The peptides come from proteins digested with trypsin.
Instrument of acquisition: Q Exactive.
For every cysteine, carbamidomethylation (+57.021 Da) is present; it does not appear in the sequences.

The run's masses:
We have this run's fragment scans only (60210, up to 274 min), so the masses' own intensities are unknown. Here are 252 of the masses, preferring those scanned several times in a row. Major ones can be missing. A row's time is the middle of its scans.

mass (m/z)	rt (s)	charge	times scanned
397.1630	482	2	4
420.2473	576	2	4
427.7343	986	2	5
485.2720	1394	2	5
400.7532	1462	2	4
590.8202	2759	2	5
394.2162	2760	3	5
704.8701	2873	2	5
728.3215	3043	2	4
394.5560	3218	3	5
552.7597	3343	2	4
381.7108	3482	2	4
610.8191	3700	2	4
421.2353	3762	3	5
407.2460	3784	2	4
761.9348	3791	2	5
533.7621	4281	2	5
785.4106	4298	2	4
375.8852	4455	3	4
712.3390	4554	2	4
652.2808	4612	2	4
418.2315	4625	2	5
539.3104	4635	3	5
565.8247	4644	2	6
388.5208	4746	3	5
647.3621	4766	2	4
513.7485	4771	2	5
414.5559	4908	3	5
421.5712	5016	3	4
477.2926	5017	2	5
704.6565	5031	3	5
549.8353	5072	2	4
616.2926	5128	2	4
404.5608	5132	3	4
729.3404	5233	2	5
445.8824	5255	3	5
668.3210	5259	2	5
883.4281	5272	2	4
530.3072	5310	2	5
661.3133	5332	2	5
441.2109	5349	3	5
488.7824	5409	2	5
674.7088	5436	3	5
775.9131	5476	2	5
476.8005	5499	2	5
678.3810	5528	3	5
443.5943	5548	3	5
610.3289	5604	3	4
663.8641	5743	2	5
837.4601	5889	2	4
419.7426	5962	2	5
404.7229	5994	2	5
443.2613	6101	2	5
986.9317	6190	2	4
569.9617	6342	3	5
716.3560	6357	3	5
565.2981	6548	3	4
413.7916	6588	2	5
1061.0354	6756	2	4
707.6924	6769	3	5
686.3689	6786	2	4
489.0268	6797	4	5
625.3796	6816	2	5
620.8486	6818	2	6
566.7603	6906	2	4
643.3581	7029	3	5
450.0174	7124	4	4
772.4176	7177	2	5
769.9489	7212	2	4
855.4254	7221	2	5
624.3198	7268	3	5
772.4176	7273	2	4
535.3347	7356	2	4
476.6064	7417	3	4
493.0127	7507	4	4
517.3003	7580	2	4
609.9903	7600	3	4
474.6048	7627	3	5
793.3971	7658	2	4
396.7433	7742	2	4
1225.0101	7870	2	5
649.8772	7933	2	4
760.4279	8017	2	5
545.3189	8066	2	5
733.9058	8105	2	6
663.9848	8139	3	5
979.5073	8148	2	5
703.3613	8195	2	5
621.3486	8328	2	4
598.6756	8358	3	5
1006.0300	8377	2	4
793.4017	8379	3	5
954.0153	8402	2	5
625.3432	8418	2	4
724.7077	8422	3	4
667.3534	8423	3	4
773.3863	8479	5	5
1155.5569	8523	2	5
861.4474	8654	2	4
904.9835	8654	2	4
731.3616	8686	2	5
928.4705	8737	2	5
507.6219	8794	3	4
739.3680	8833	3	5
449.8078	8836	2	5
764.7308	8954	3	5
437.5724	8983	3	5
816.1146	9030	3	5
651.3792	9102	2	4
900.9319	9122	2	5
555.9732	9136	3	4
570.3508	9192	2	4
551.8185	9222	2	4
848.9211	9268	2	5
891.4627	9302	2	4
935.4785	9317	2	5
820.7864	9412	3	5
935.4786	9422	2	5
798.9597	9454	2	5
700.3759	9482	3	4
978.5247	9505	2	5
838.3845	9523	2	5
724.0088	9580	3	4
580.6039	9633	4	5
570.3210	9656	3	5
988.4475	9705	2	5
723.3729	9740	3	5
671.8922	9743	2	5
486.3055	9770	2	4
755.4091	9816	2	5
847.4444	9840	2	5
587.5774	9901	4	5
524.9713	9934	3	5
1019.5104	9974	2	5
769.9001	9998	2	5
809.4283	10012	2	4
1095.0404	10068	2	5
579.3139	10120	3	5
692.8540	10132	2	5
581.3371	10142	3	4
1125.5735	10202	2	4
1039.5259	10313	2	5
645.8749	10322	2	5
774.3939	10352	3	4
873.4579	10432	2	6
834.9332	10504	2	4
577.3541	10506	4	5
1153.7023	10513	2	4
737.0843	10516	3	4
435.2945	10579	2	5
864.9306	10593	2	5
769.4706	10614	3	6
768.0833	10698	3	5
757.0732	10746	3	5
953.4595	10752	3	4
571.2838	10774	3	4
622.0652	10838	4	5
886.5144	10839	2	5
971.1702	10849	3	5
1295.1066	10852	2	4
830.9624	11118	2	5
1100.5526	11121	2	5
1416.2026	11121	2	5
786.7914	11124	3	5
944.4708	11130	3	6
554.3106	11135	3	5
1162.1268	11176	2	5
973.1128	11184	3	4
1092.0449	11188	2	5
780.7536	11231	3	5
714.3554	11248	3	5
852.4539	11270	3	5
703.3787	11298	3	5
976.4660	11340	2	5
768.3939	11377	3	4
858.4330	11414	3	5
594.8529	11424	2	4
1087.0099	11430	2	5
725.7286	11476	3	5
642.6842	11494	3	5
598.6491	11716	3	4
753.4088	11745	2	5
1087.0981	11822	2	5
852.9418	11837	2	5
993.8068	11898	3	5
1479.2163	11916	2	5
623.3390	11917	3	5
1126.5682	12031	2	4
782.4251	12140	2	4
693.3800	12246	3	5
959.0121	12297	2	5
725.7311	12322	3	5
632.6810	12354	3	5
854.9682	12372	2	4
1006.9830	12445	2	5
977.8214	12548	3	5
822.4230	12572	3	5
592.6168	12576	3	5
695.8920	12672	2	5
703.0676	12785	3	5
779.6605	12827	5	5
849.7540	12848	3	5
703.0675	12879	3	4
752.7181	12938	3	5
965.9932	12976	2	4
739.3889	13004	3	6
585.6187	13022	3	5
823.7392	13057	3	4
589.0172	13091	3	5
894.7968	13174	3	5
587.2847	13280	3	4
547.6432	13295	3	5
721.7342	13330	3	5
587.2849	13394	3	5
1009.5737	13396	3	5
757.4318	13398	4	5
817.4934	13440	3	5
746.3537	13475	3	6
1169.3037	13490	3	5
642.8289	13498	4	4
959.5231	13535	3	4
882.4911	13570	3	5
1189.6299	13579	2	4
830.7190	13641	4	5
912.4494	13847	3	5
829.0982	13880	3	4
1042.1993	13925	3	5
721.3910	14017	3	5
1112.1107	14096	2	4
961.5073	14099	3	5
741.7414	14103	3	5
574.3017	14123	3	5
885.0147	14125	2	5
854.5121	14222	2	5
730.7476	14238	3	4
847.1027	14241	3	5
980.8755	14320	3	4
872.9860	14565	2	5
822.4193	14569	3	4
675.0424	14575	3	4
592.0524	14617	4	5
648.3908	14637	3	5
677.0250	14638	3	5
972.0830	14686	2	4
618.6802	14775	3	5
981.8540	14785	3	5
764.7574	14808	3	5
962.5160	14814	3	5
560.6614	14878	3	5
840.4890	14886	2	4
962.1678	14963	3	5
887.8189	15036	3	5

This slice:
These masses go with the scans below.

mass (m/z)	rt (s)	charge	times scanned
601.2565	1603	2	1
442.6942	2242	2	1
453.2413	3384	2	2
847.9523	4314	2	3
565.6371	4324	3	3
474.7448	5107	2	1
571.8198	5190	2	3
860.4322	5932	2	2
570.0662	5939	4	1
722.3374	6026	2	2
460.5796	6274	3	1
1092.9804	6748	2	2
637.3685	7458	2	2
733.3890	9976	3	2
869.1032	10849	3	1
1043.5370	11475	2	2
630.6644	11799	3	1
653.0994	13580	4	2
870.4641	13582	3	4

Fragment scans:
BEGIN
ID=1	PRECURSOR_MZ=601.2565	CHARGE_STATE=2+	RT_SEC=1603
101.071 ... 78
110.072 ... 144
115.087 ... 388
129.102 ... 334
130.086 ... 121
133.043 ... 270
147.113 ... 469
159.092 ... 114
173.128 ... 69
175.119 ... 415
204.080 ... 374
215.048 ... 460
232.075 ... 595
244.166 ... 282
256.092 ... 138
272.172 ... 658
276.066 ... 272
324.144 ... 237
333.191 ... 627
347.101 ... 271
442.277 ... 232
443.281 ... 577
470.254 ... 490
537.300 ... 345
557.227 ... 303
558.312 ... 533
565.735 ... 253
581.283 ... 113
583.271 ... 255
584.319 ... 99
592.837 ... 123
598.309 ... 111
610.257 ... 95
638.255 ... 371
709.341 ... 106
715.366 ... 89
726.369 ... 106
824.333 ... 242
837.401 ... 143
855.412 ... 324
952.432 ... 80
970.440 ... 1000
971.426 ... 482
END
Peaks accounted for:
147.113  y1
333.191  y2
470.254  y3
598.309  y4
726.369  y5
855.412  y6
970.440  y7
565.735  y8^2
232.075  b2
347.101  b3
129.102  y1-H2O
130.086  y1-NH3
581.283  y4-NH3
709.341  y5-NH3
837.401  y6-H2O
952.432  y7-H2O
557.227  y8-NH3^2
204.080  a2
276.066  internal CD
324.144  internal HW
101.071  Imm-Q
110.072  Imm-H
133.043  Imm-C(cam)
159.092  Imm-W
ID: ACDEQQHWK - 0.99

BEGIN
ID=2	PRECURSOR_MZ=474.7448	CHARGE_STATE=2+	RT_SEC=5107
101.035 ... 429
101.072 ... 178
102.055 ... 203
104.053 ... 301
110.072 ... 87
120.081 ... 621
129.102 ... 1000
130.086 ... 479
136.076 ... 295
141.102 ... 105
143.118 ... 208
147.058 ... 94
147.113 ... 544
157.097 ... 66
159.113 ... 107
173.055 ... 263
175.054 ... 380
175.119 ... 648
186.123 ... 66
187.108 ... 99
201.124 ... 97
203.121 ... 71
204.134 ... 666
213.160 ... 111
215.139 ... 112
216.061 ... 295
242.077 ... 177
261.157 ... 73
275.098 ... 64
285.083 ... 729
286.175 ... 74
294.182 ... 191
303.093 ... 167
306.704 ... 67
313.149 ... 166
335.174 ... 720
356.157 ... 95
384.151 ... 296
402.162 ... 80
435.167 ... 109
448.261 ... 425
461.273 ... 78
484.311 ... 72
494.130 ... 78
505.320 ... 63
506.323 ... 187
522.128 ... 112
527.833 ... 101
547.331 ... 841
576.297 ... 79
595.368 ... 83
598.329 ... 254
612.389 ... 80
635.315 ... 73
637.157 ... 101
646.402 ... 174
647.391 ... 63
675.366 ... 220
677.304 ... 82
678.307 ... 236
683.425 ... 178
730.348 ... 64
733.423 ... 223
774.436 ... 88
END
Peaks accounted for:
147.113  y1
204.134  y2
335.174  y3
448.261  y4
547.331  y5
646.402  y6
733.423  y7
101.035  b1
216.061  b2
303.093  b3
402.162  b4
129.102  y1-H2O
130.086  y1-NH3
186.123  y2-H2O
187.108  y2-NH3
285.083  b3-H2O
384.151  b4-H2O
275.098  a3
213.160  internal VL
286.175  internal SVV
104.053  Imm-M
ID: (carb)-GDSVVLMGK - 0.90

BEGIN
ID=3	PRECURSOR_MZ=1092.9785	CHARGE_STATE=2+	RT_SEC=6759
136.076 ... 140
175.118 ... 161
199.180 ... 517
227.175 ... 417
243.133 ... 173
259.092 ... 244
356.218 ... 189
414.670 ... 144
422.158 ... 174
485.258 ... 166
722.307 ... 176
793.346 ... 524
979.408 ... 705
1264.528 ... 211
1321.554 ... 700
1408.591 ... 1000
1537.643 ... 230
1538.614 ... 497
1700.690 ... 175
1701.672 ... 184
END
Peaks accounted for: -
ID: no peptide assigned

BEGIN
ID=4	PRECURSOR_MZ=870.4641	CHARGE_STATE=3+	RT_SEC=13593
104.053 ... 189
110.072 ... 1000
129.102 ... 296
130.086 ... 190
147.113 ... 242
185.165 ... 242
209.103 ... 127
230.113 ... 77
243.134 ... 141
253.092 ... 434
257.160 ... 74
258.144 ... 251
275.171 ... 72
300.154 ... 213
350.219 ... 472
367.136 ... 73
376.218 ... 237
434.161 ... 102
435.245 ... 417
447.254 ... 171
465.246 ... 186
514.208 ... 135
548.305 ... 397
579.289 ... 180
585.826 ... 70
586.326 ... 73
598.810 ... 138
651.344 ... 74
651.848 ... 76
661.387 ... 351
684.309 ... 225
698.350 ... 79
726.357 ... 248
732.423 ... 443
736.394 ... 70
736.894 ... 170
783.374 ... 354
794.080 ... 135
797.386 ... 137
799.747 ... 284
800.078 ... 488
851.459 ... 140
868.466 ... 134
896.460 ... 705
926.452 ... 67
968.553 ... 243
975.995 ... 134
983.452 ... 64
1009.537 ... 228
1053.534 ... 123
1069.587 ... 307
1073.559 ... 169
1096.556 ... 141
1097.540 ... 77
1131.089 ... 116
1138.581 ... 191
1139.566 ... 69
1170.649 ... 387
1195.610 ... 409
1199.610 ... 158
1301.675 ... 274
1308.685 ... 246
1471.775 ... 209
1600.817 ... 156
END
Peaks accounted for:
147.113  y1
275.171  y2
376.218  y3
447.254  y4
548.305  y5
661.387  y6
732.423  y7
435.245  y8^2
968.553  y9
1069.587  y10
1170.649  y11
585.826  y11^2
1301.675  y12
651.344  y12^2
1471.775  y14
736.394  y14^2
1600.817  y15
799.747  y22^3
350.219  b3
465.246  b4
579.289  b5
726.357  b6
783.374  b7
896.460  b8
1009.537  b9
1138.581  b10
1195.610  b11
1308.685  b12
129.102  y1-H2O
130.086  y1-NH3
257.160  y2-H2O
258.144  y2-NH3
851.459  y8-H2O
1073.559  b20-NH3^2
185.165  a2
868.466  a8
209.103  internal HA
230.113  internal TQ
243.134  internal IE
253.092  internal HD
300.154  internal IEG
367.136  internal HDN
104.053  Imm-M
110.072  Imm-H
586.326  y11^2 13C
651.848  y12^2 13C
800.078  y22^3 13C
ID: VIHDNFGIIEGLMTTVHAITATQK - 0.99

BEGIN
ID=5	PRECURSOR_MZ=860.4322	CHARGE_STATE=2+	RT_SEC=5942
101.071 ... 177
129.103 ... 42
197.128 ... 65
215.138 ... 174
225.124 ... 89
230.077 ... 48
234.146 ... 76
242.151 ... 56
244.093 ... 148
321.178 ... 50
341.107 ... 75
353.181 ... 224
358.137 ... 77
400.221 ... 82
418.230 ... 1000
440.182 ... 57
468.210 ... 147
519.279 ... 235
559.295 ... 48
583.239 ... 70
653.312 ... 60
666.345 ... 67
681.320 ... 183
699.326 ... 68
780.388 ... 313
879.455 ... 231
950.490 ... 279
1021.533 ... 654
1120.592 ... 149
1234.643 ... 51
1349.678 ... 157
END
Peaks accounted for:
234.146  y2
321.178  y3
418.230  y4
519.279  y5
666.345  y6
780.388  y7
879.455  y8
950.490  y9
1021.533  y10
1120.592  y11
1234.643  y12
1349.678  y13
699.326  b6
129.103  y1-H2O
400.221  y4-H2O
225.124  b2-H2O
353.181  b3-H2O
468.210  b4-H2O
583.239  b5-NH3
681.320  b6-H2O
215.138  a2
230.077  internal DN
242.151  internal LQ
244.093  internal QD
358.137  internal QDN
101.071  Imm-Q
ID: ELQDNVAAVNFTPSSK - 0.99

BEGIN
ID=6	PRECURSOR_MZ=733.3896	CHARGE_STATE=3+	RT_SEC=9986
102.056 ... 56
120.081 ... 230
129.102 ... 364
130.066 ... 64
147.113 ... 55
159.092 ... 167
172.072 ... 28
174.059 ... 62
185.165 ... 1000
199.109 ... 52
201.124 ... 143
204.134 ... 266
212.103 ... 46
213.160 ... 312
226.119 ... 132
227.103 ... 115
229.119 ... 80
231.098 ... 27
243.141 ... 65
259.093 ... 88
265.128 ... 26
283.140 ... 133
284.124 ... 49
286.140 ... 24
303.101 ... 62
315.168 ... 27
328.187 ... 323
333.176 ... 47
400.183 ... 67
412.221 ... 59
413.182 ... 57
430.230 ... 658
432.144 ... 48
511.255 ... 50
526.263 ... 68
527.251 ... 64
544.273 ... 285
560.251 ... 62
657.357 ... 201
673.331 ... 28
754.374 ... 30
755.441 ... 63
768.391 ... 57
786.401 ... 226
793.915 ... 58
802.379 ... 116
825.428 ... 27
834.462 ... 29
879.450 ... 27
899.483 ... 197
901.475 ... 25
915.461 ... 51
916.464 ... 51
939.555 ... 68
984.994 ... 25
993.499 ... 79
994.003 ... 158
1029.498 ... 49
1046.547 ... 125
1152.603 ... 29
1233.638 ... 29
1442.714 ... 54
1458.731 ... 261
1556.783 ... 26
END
Peaks accounted for:
147.113  y1
204.134  y2
333.176  y3
430.230  y4
544.273  y5
657.357  y6
786.401  y7
1046.547  y9
879.450  y15^2
993.499  y17^2
213.160  b2
328.187  b3
1152.603  b10
129.102  y1-H2O
315.168  y3-H2O
412.221  y4-H2O
526.263  y5-H2O
527.251  y5-NH3
768.391  y7-H2O
915.461  y8-H2O
984.994  y17-NH3^2
185.165  a2
199.109  internal PE-CO
201.124  internal DL-CO
212.103  internal NP
227.103  internal PE
229.119  internal DL
284.124  internal PEG
102.056  Imm-E
120.081  Imm-F
159.092  Imm-W
916.464  y8-H2O 13C
994.003  y17^2 13C
ID: LVDLANKPDWLFEINPEGK - 0.98

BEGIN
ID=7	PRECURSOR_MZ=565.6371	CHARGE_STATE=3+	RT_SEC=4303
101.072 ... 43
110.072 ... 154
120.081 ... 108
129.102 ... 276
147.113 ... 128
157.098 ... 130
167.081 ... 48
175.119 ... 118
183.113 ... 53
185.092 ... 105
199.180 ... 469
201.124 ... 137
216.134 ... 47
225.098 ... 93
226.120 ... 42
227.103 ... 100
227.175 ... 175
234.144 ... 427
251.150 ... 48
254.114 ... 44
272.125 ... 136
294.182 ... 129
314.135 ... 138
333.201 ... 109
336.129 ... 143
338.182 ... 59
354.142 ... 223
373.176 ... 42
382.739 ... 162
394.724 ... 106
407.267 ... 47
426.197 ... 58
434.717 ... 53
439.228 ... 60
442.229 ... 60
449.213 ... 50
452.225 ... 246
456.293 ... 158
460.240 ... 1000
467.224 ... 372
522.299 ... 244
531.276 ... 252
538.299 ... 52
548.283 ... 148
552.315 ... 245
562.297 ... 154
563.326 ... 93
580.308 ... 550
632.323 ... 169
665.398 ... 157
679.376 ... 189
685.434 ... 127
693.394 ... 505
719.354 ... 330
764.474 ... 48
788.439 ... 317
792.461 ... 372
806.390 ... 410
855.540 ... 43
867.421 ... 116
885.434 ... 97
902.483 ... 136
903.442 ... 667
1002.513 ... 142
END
Peaks accounted for:
147.113  y1
234.144  y2
460.240  y4
531.276  y5
632.323  y6
719.354  y7
806.390  y8
903.442  y9
452.225  y9^2
1002.513  y10
227.175  b2
580.308  b5
693.394  b6
792.461  b7
129.102  y1-H2O
216.134  y2-H2O
442.229  y4-H2O
885.434  y9-H2O
562.297  b5-H2O
199.180  a2
552.315  a5
665.398  a6
157.098  internal PS-CO
167.081  internal PS-H2O
185.092  internal PS
225.098  internal SH
227.103  internal PE
251.150  internal HL
254.114  internal PSS-H2O
272.125  internal PSS
314.135  internal PES
336.129  internal ESH-H2O
338.182  internal SHL
354.142  internal ESH
467.224  internal LESH
110.072  Imm-H
ID: LLESHLVPSSTAPESK - 0.99

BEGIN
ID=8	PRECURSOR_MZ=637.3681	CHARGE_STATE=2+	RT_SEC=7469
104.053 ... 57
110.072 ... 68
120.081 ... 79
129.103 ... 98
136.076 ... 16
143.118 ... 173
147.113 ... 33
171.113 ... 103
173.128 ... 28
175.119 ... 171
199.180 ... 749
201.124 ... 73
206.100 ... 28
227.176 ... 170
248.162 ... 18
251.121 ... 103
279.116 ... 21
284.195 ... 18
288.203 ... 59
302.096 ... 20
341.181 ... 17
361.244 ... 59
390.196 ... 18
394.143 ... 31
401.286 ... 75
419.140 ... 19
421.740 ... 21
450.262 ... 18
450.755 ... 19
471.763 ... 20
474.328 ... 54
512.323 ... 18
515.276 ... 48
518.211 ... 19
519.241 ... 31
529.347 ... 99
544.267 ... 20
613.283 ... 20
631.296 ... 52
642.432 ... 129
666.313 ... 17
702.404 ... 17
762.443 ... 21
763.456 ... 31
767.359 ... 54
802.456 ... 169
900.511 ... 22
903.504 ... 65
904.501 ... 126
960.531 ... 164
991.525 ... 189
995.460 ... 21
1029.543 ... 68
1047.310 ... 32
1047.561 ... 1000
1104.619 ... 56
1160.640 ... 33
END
Peaks accounted for:
175.119  y1
288.203  y2
401.286  y3
529.347  y4
642.432  y5
802.456  y6
903.504  y7
960.531  y8
1047.561  y9
1160.640  y10
227.176  b2
512.323  y4-NH3
471.763  y8-H2O^2
1029.543  y9-H2O
515.276  y9-H2O^2
199.180  a2
173.128  internal IS-CO
201.124  internal IS
ID: LISGTCLQLLR - 0.99

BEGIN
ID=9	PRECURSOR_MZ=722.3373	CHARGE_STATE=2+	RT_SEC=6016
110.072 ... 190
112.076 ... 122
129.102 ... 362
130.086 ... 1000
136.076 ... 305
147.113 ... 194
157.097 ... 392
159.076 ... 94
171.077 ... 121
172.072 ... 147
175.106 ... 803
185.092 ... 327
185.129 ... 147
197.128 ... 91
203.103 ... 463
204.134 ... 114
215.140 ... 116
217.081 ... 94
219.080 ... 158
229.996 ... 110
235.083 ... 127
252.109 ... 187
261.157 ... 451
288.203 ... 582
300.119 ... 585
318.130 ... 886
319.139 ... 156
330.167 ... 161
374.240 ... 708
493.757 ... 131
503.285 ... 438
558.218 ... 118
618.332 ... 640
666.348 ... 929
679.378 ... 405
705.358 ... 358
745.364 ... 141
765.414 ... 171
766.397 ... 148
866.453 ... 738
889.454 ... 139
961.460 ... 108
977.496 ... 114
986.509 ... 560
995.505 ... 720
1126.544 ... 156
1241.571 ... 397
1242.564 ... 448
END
Peaks accounted for:
147.113  y1
204.134  y2
261.157  y3
374.240  y4
503.285  y5
666.348  y6
765.414  y7
866.453  y8
995.505  y9
1126.544  y10
1241.571  y11
203.103  b2
318.130  b3
129.102  y1-H2O
130.086  y1-NH3
977.496  y9-H2O
185.092  b2-H2O
300.119  b3-H2O
175.106  a2
217.081  internal TD
330.167  internal ETV
136.076  Imm-Y
1242.564  y11 13C
ID: TTDMETVYELGGK - 0.99

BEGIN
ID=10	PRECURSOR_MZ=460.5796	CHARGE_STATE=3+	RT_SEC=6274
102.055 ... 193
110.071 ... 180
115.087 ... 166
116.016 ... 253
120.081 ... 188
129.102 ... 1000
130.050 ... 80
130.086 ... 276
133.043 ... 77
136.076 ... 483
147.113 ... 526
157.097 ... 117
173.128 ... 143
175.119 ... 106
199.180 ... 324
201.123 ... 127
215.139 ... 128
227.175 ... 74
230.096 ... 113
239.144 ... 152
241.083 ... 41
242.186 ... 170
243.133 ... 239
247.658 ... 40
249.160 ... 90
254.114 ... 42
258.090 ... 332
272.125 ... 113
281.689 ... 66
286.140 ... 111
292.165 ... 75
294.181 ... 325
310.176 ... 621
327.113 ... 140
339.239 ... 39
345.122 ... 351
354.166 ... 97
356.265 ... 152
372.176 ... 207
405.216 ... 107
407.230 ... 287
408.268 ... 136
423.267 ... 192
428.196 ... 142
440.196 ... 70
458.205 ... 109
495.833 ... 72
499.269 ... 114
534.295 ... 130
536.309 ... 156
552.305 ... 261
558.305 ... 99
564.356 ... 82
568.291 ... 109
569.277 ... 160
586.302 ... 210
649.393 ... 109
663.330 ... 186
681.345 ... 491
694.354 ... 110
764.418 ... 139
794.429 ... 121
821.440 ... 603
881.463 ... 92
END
Peaks accounted for:
147.113  y1
310.176  y2
552.305  y4
681.345  y5
794.429  y6
881.463  y7
242.186  b2
339.239  b3
499.269  b4
586.302  b5
129.102  y1-H2O
130.086  y1-NH3
292.165  y2-H2O
534.295  y4-H2O
663.330  y5-H2O
568.291  b5-H2O
569.277  b5-NH3
558.305  a5
327.113  internal PCS-H2O
345.122  internal PCS
354.166  internal LEE-H2O
372.176  internal LEE
458.205  internal LPCS
102.055  Imm-E
133.043  Imm-C(cam)
136.076  Imm-Y
ID: KLPCSLEELYK - 0.99

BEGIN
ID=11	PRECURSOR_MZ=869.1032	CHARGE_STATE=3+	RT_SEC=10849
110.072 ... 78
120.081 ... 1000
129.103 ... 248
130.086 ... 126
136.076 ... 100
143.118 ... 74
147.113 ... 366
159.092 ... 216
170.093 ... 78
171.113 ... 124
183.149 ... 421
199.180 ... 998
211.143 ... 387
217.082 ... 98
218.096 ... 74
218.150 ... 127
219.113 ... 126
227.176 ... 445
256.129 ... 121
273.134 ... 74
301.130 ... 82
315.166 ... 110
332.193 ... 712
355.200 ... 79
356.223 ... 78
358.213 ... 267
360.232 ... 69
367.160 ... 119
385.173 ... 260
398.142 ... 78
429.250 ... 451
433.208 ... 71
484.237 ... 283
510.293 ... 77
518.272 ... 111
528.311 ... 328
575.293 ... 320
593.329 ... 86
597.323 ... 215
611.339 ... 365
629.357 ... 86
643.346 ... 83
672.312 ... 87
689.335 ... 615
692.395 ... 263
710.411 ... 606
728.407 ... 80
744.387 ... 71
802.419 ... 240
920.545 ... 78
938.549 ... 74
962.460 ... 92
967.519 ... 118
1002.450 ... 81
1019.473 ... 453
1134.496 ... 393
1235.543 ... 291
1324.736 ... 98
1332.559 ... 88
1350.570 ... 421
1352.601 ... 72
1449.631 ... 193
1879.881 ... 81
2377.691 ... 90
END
Peaks accounted for:
147.113  y1
218.150  y2
332.193  y3
518.272  y4
575.293  y5
689.335  y6
802.419  y7
962.460  y8
1019.473  y9
1134.496  y10
1235.543  y11
1350.570  y12
1449.631  y13
227.176  b2
356.223  b3
528.311  b5
629.357  b6
728.407  b7
938.549  b9
129.103  y1-H2O
130.086  y1-NH3
315.166  y3-NH3
672.312  y6-NH3
1002.450  y9-NH3
1332.559  y12-H2O
510.293  b5-H2O
611.339  b6-H2O
710.411  b7-H2O
920.545  b9-H2O
199.180  a2
143.118  internal AV-CO
171.113  internal AV
183.149  internal PI-CO
211.143  internal PI
217.082  internal DT
219.113  internal FA
273.134  internal WN-CO
301.130  internal WN
358.213  internal PIF
429.250  internal PIFA
433.208  internal FAVD
643.346  internal PIFAVD
120.081  Imm-F
159.092  Imm-W
ID: LIETATVPIFAVDTDGCINGWNAK - 0.99

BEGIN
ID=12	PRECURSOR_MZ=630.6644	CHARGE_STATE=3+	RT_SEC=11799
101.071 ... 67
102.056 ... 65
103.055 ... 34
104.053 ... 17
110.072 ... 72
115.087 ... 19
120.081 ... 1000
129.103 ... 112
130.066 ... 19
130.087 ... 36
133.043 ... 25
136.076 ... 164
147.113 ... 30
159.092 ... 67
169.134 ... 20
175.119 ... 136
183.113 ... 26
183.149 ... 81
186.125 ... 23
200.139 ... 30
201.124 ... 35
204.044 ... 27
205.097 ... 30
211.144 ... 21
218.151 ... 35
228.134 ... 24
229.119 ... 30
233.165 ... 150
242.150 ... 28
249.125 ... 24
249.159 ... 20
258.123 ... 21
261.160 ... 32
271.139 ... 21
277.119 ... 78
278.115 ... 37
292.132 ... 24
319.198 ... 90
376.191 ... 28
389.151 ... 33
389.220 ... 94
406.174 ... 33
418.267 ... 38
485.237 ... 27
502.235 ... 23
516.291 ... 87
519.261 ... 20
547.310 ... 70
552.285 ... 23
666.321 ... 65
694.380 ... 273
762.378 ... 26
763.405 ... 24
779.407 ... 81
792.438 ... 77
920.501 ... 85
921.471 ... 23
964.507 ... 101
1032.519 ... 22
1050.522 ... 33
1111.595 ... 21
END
Peaks accounted for:
147.113  y1
218.151  y2
319.198  y3
418.267  y4
547.310  y5
694.380  y6
964.507  y9
261.160  b2
389.220  b3
552.285  b4
666.321  b5
779.407  b6
129.103  y1-H2O
130.087  y1-NH3
200.139  y2-H2O
201.124  y2-NH3
762.378  b6-NH3
233.165  a2
205.097  internal FG
228.134  internal NI
229.119  internal EV
242.150  internal IQ
249.125  internal FE-CO
271.139  internal GNV
277.119  internal FE
278.115  internal YN
292.132  internal QY
376.191  internal VFE
406.174  internal QYN
519.261  internal IQYN
101.071  Imm-Q
102.056  Imm-E
120.081  Imm-F
136.076  Imm-Y
ID: FIQYNIFGNVFEVTAK - 0.99

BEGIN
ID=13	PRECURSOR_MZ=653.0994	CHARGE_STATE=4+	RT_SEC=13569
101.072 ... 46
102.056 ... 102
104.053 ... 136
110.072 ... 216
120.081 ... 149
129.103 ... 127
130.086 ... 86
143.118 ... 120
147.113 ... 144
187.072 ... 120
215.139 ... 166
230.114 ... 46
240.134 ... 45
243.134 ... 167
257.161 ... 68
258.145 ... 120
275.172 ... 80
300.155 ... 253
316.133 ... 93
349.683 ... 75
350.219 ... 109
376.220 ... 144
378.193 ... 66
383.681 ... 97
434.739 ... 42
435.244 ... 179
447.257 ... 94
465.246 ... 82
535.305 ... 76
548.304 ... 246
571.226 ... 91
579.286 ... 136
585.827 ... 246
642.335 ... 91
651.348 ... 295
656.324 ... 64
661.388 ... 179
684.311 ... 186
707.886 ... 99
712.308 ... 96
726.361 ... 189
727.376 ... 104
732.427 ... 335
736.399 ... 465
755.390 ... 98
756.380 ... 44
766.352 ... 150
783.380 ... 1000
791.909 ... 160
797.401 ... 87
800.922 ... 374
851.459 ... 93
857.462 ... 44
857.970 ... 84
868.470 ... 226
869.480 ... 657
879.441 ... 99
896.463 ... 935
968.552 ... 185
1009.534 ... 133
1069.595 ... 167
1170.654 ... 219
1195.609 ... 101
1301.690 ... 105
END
The same neutral mass as scan 4, in a different charge state and at about the same time. Shared peaks include that scan's y8^2, y9, y10, y11, y11^2, y12, y12^2 and y14^2.
Peaks accounted for:
147.113  y1
275.172  y2
376.220  y3
447.257  y4
548.304  y5
661.388  y6
732.427  y7
869.480  y8
435.244  y8^2
968.552  y9
1069.595  y10
535.305  y10^2
1170.654  y11
585.827  y11^2
1301.690  y12
651.348  y12^2
707.886  y13^2
736.399  y14^2
800.922  y15^2
857.462  y16^2
350.219  b3
465.246  b4
579.286  b5
726.361  b6
783.380  b7
896.463  b8
1195.609  b11
129.103  y1-H2O
130.086  y1-NH3
257.161  y2-H2O
258.145  y2-NH3
791.909  y15-H2O^2
766.352  b7-NH3
383.681  b7-NH3^2
879.441  b8-NH3
868.470  a8
187.072  internal EG
215.139  internal IT
230.114  internal TQ
243.134  internal IE
300.155  internal IEG
101.072  Imm-Q
102.056  Imm-E
104.053  Imm-M
110.072  Imm-H
120.081  Imm-F
857.970  y16^2 13C
ID: VIHDNFGIIEGLMTTVHAITATQK - 0.99

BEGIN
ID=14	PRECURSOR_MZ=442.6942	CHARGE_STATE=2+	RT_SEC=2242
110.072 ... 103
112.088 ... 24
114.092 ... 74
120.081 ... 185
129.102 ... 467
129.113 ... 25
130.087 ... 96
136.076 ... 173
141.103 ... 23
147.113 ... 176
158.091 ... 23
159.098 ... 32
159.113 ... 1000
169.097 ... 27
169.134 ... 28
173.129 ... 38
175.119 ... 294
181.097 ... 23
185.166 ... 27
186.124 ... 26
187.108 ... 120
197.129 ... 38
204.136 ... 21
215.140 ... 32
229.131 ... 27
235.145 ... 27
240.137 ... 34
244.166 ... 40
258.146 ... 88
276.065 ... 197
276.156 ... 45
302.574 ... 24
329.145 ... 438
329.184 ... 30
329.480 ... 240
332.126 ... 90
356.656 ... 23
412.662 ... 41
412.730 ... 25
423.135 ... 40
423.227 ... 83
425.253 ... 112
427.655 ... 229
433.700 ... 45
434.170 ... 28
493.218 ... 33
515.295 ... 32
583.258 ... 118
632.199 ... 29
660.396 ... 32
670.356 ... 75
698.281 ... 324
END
Peaks accounted for:
147.113  y1
276.156  y2
423.227  y3
583.258  y4
698.281  y5
187.108  b2
129.102  y1-H2O
130.087  y1-NH3
258.146  y2-H2O
169.097  b2-H2O
159.113  a2
276.065  internal DC
423.135  internal DCF
120.081  Imm-F
ID: SVDCFEK - 0.90

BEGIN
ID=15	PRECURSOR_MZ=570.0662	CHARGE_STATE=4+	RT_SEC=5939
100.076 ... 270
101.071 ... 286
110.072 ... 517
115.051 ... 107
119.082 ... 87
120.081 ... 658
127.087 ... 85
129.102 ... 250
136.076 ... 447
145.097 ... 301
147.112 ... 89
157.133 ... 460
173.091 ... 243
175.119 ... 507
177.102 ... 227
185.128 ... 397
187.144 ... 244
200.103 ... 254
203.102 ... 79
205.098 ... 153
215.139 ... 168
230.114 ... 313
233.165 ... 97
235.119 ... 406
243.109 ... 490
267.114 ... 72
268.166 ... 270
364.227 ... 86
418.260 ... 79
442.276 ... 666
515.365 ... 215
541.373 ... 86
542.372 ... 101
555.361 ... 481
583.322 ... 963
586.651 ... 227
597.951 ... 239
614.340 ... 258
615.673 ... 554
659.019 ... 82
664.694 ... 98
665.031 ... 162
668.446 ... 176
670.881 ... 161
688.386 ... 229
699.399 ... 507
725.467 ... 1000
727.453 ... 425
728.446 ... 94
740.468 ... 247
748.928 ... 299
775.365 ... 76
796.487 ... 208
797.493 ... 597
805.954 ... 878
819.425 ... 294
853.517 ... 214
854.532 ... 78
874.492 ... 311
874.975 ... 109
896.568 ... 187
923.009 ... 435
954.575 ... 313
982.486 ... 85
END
Peaks accounted for:
175.119  y1
515.365  y4
727.453  y6
364.227  y6^2
614.340  y11^2
670.881  y12^2
699.399  y13^2
748.928  y14^2
805.954  y15^2
874.492  y16^2
583.322  y16^3
923.009  y17^2
615.673  y17^3
664.694  y18^3
173.091  b2
659.019  b19^3
268.166  b3-H2O
145.097  a2
187.144  internal TI-CO
215.139  internal TI
230.114  internal GAT
235.119  internal PH
110.072  Imm-H
120.081  Imm-F
665.031  y18^3 13C
ID: ATIFPHNVGLGATRDPDLVKR - 0.99

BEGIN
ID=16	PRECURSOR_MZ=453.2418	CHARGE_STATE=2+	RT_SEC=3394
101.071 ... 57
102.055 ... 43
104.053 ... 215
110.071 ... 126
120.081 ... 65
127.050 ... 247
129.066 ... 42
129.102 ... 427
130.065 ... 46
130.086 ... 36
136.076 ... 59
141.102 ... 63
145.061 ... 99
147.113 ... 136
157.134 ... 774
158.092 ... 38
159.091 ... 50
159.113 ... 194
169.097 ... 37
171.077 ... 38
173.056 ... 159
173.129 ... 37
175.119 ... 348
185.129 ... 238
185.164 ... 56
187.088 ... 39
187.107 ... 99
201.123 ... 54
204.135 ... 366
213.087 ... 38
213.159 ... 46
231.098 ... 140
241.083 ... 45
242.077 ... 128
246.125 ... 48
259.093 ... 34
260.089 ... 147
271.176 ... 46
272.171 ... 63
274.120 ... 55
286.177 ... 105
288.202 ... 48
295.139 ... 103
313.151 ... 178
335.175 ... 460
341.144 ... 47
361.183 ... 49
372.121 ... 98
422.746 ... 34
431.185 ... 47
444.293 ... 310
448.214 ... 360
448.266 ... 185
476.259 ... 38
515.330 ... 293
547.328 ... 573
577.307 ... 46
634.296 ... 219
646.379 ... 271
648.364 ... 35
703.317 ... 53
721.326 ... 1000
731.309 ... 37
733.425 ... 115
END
Against scan 2, this peptide measures about 43.01 Da lighter. Recurring here: that scan's y1, y2, y3, y5 and y7. Moved by the same mass: scan 2's b2 to 173.056, b3 to 260.089.
Peaks accounted for:
147.113  y1
204.135  y2
335.175  y3
547.328  y5
733.425  y7
173.056  b2
260.089  b3
129.102  y1-H2O
130.086  y1-NH3
187.107  y2-NH3
242.077  b3-H2O
341.144  b4-H2O
145.061  a2
286.177  internal SVV
104.053  Imm-M
ID: GDSVVLMGK - 0.99

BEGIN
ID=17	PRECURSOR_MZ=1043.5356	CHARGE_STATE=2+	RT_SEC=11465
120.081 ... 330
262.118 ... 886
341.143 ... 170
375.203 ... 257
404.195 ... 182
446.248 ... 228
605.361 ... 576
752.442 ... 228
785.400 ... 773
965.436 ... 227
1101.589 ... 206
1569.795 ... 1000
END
Peaks accounted for:
605.361  y5
752.442  y6
1101.589  y9
1569.795  y14
785.400  y14^2
262.118  b2
375.203  b3
446.248  b4
341.143  internal PGAD
120.081  Imm-F
ID: FNIAAPGADQSVYFPFTLK - 0.90

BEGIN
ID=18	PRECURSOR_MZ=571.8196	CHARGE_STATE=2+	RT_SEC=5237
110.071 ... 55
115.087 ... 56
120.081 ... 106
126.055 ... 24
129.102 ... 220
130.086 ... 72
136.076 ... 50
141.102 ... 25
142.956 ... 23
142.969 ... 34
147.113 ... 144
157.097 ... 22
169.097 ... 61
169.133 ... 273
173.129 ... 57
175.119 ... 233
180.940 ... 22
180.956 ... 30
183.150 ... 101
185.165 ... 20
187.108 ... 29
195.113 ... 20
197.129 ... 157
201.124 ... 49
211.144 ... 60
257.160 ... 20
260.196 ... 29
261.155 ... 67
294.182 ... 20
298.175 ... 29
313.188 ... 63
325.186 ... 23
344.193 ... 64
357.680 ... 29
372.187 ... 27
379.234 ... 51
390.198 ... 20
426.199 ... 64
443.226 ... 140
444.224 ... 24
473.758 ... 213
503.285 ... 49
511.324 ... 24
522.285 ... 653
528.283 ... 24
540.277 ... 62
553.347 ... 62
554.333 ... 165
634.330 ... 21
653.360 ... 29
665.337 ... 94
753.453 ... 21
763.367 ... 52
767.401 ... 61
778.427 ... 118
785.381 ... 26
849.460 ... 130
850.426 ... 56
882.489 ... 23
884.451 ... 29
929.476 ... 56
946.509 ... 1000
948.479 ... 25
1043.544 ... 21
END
Peaks accounted for:
175.119  y1
665.337  y5
778.427  y6
849.460  y7
946.509  y8
473.758  y8^2
522.285  y9^2
197.129  b2
294.182  b3
929.476  y8-NH3
169.133  a2
141.102  internal PA-CO
169.097  internal PA
195.113  internal PP
379.234  internal PPAL
120.081  Imm-F
ID: VPPALNQFTR - 0.99

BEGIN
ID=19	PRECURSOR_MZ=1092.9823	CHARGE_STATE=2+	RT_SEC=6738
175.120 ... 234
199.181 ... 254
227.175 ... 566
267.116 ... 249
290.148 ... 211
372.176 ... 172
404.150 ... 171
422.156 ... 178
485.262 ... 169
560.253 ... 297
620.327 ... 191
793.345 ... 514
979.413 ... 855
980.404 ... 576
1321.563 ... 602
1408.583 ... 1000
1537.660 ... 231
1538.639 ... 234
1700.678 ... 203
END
Peaks accounted for: -
ID: unidentified

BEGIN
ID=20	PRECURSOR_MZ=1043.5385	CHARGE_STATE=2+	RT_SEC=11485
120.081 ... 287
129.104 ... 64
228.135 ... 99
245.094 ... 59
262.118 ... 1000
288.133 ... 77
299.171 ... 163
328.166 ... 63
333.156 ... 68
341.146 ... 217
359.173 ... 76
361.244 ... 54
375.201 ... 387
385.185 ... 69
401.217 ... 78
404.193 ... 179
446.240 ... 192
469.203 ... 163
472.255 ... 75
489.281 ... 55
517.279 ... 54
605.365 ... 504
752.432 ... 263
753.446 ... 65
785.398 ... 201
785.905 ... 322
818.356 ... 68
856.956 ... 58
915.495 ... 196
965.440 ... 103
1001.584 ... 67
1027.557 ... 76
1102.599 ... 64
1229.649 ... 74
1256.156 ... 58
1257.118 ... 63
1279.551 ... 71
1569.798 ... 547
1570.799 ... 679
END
The same precursor as scan 17 and at about the same time. The peaks in common include that scan's b2, b3, b4, y5, y6, y14 and y14^2.
Peaks accounted for:
361.244  y3
605.365  y5
752.432  y6
915.495  y7
1229.649  y10
1569.798  y14
785.398  y14^2
262.118  b2
375.201  b3
446.240  b4
517.279  b5
129.104  y1-H2O
245.094  b2-NH3
489.281  a5
228.135  internal NI
299.171  internal NIA
341.146  internal PGAD
469.203  internal PGADQ
120.081  Imm-F
785.905  y14^2 13C
1570.799  y14 13C
ID: FNIAAPGADQSVYFPFTLK - 0.99

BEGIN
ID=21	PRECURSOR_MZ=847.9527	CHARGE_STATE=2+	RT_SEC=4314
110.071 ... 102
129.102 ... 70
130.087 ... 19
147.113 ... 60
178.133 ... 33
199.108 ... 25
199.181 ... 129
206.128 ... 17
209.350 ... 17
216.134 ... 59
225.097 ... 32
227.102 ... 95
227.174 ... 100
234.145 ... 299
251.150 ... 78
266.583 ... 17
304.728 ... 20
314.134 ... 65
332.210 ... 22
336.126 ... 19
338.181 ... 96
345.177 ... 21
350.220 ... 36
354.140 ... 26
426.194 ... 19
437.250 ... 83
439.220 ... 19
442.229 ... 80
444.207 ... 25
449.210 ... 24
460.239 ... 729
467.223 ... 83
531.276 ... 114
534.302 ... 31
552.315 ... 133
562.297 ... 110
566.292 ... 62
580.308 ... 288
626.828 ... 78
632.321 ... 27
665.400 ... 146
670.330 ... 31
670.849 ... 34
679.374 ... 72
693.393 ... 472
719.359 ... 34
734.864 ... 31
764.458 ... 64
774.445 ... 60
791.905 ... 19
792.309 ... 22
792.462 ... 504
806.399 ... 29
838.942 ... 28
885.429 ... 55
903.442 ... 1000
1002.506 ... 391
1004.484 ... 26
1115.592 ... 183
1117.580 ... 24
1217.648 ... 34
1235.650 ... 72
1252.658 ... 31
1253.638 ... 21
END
The same neutral mass as scan 7, at another charge and at about the same time. Recurring here: that scan's y2, y4, y5, y6, y7, y8, y9 and y10.
Peaks accounted for:
147.113  y1
234.145  y2
460.239  y4
531.276  y5
632.321  y6
719.359  y7
806.399  y8
903.442  y9
1002.506  y10
1115.592  y11
1252.658  y12
626.828  y12^2
734.864  y14^2
227.174  b2
580.308  b5
693.393  b6
792.462  b7
1235.650  b12
129.102  y1-H2O
130.087  y1-NH3
216.134  y2-H2O
345.177  y3-H2O
442.229  y4-H2O
885.429  y9-H2O
562.297  b5-H2O
774.445  b7-H2O
1217.648  b12-H2O
199.181  a2
552.315  a5
665.400  a6
838.942  precursor-H2O^2
199.108  internal PE-CO
225.097  internal SH
227.102  internal PE
251.150  internal HL
314.134  internal PES
338.181  internal SHL
350.220  internal HLV
354.140  internal ESH
437.250  internal SHLV
444.207  internal PSSTA
467.223  internal LESH
110.071  Imm-H
ID: LLESHLVPSSTAPESK - 0.99

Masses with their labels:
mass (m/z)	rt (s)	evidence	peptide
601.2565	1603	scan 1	ACDEQQHWK
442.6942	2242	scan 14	SVDCFEK
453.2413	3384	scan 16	GDSVVLMGK
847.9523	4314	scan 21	LLESHLVPSSTAPESK
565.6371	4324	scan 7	LLESHLVPSSTAPESK
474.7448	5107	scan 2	(carb)-GDSVVLMGK
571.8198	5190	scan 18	VPPALNQFTR
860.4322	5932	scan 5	ELQDNVAAVNFTPSSK
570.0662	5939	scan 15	ATIFPHNVGLGATRDPDLVKR
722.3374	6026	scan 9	TTDMETVYELGGK
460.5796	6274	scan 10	KLPCSLEELYK
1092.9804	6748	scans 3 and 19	unknown
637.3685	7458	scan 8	LISGTCLQLLR
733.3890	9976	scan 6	LVDLANKPDWLFEINPEGK
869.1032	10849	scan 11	LIETATVPIFAVDTDGCINGWNAK
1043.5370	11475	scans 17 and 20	FNIAAPGADQSVYFPFTLK
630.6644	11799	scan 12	FIQYNIFGNVFEVTAK
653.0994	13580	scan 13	VIHDNFGIIEGLMTTVHAITATQK
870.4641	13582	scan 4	VIHDNFGIIEGLMTTVHAITATQK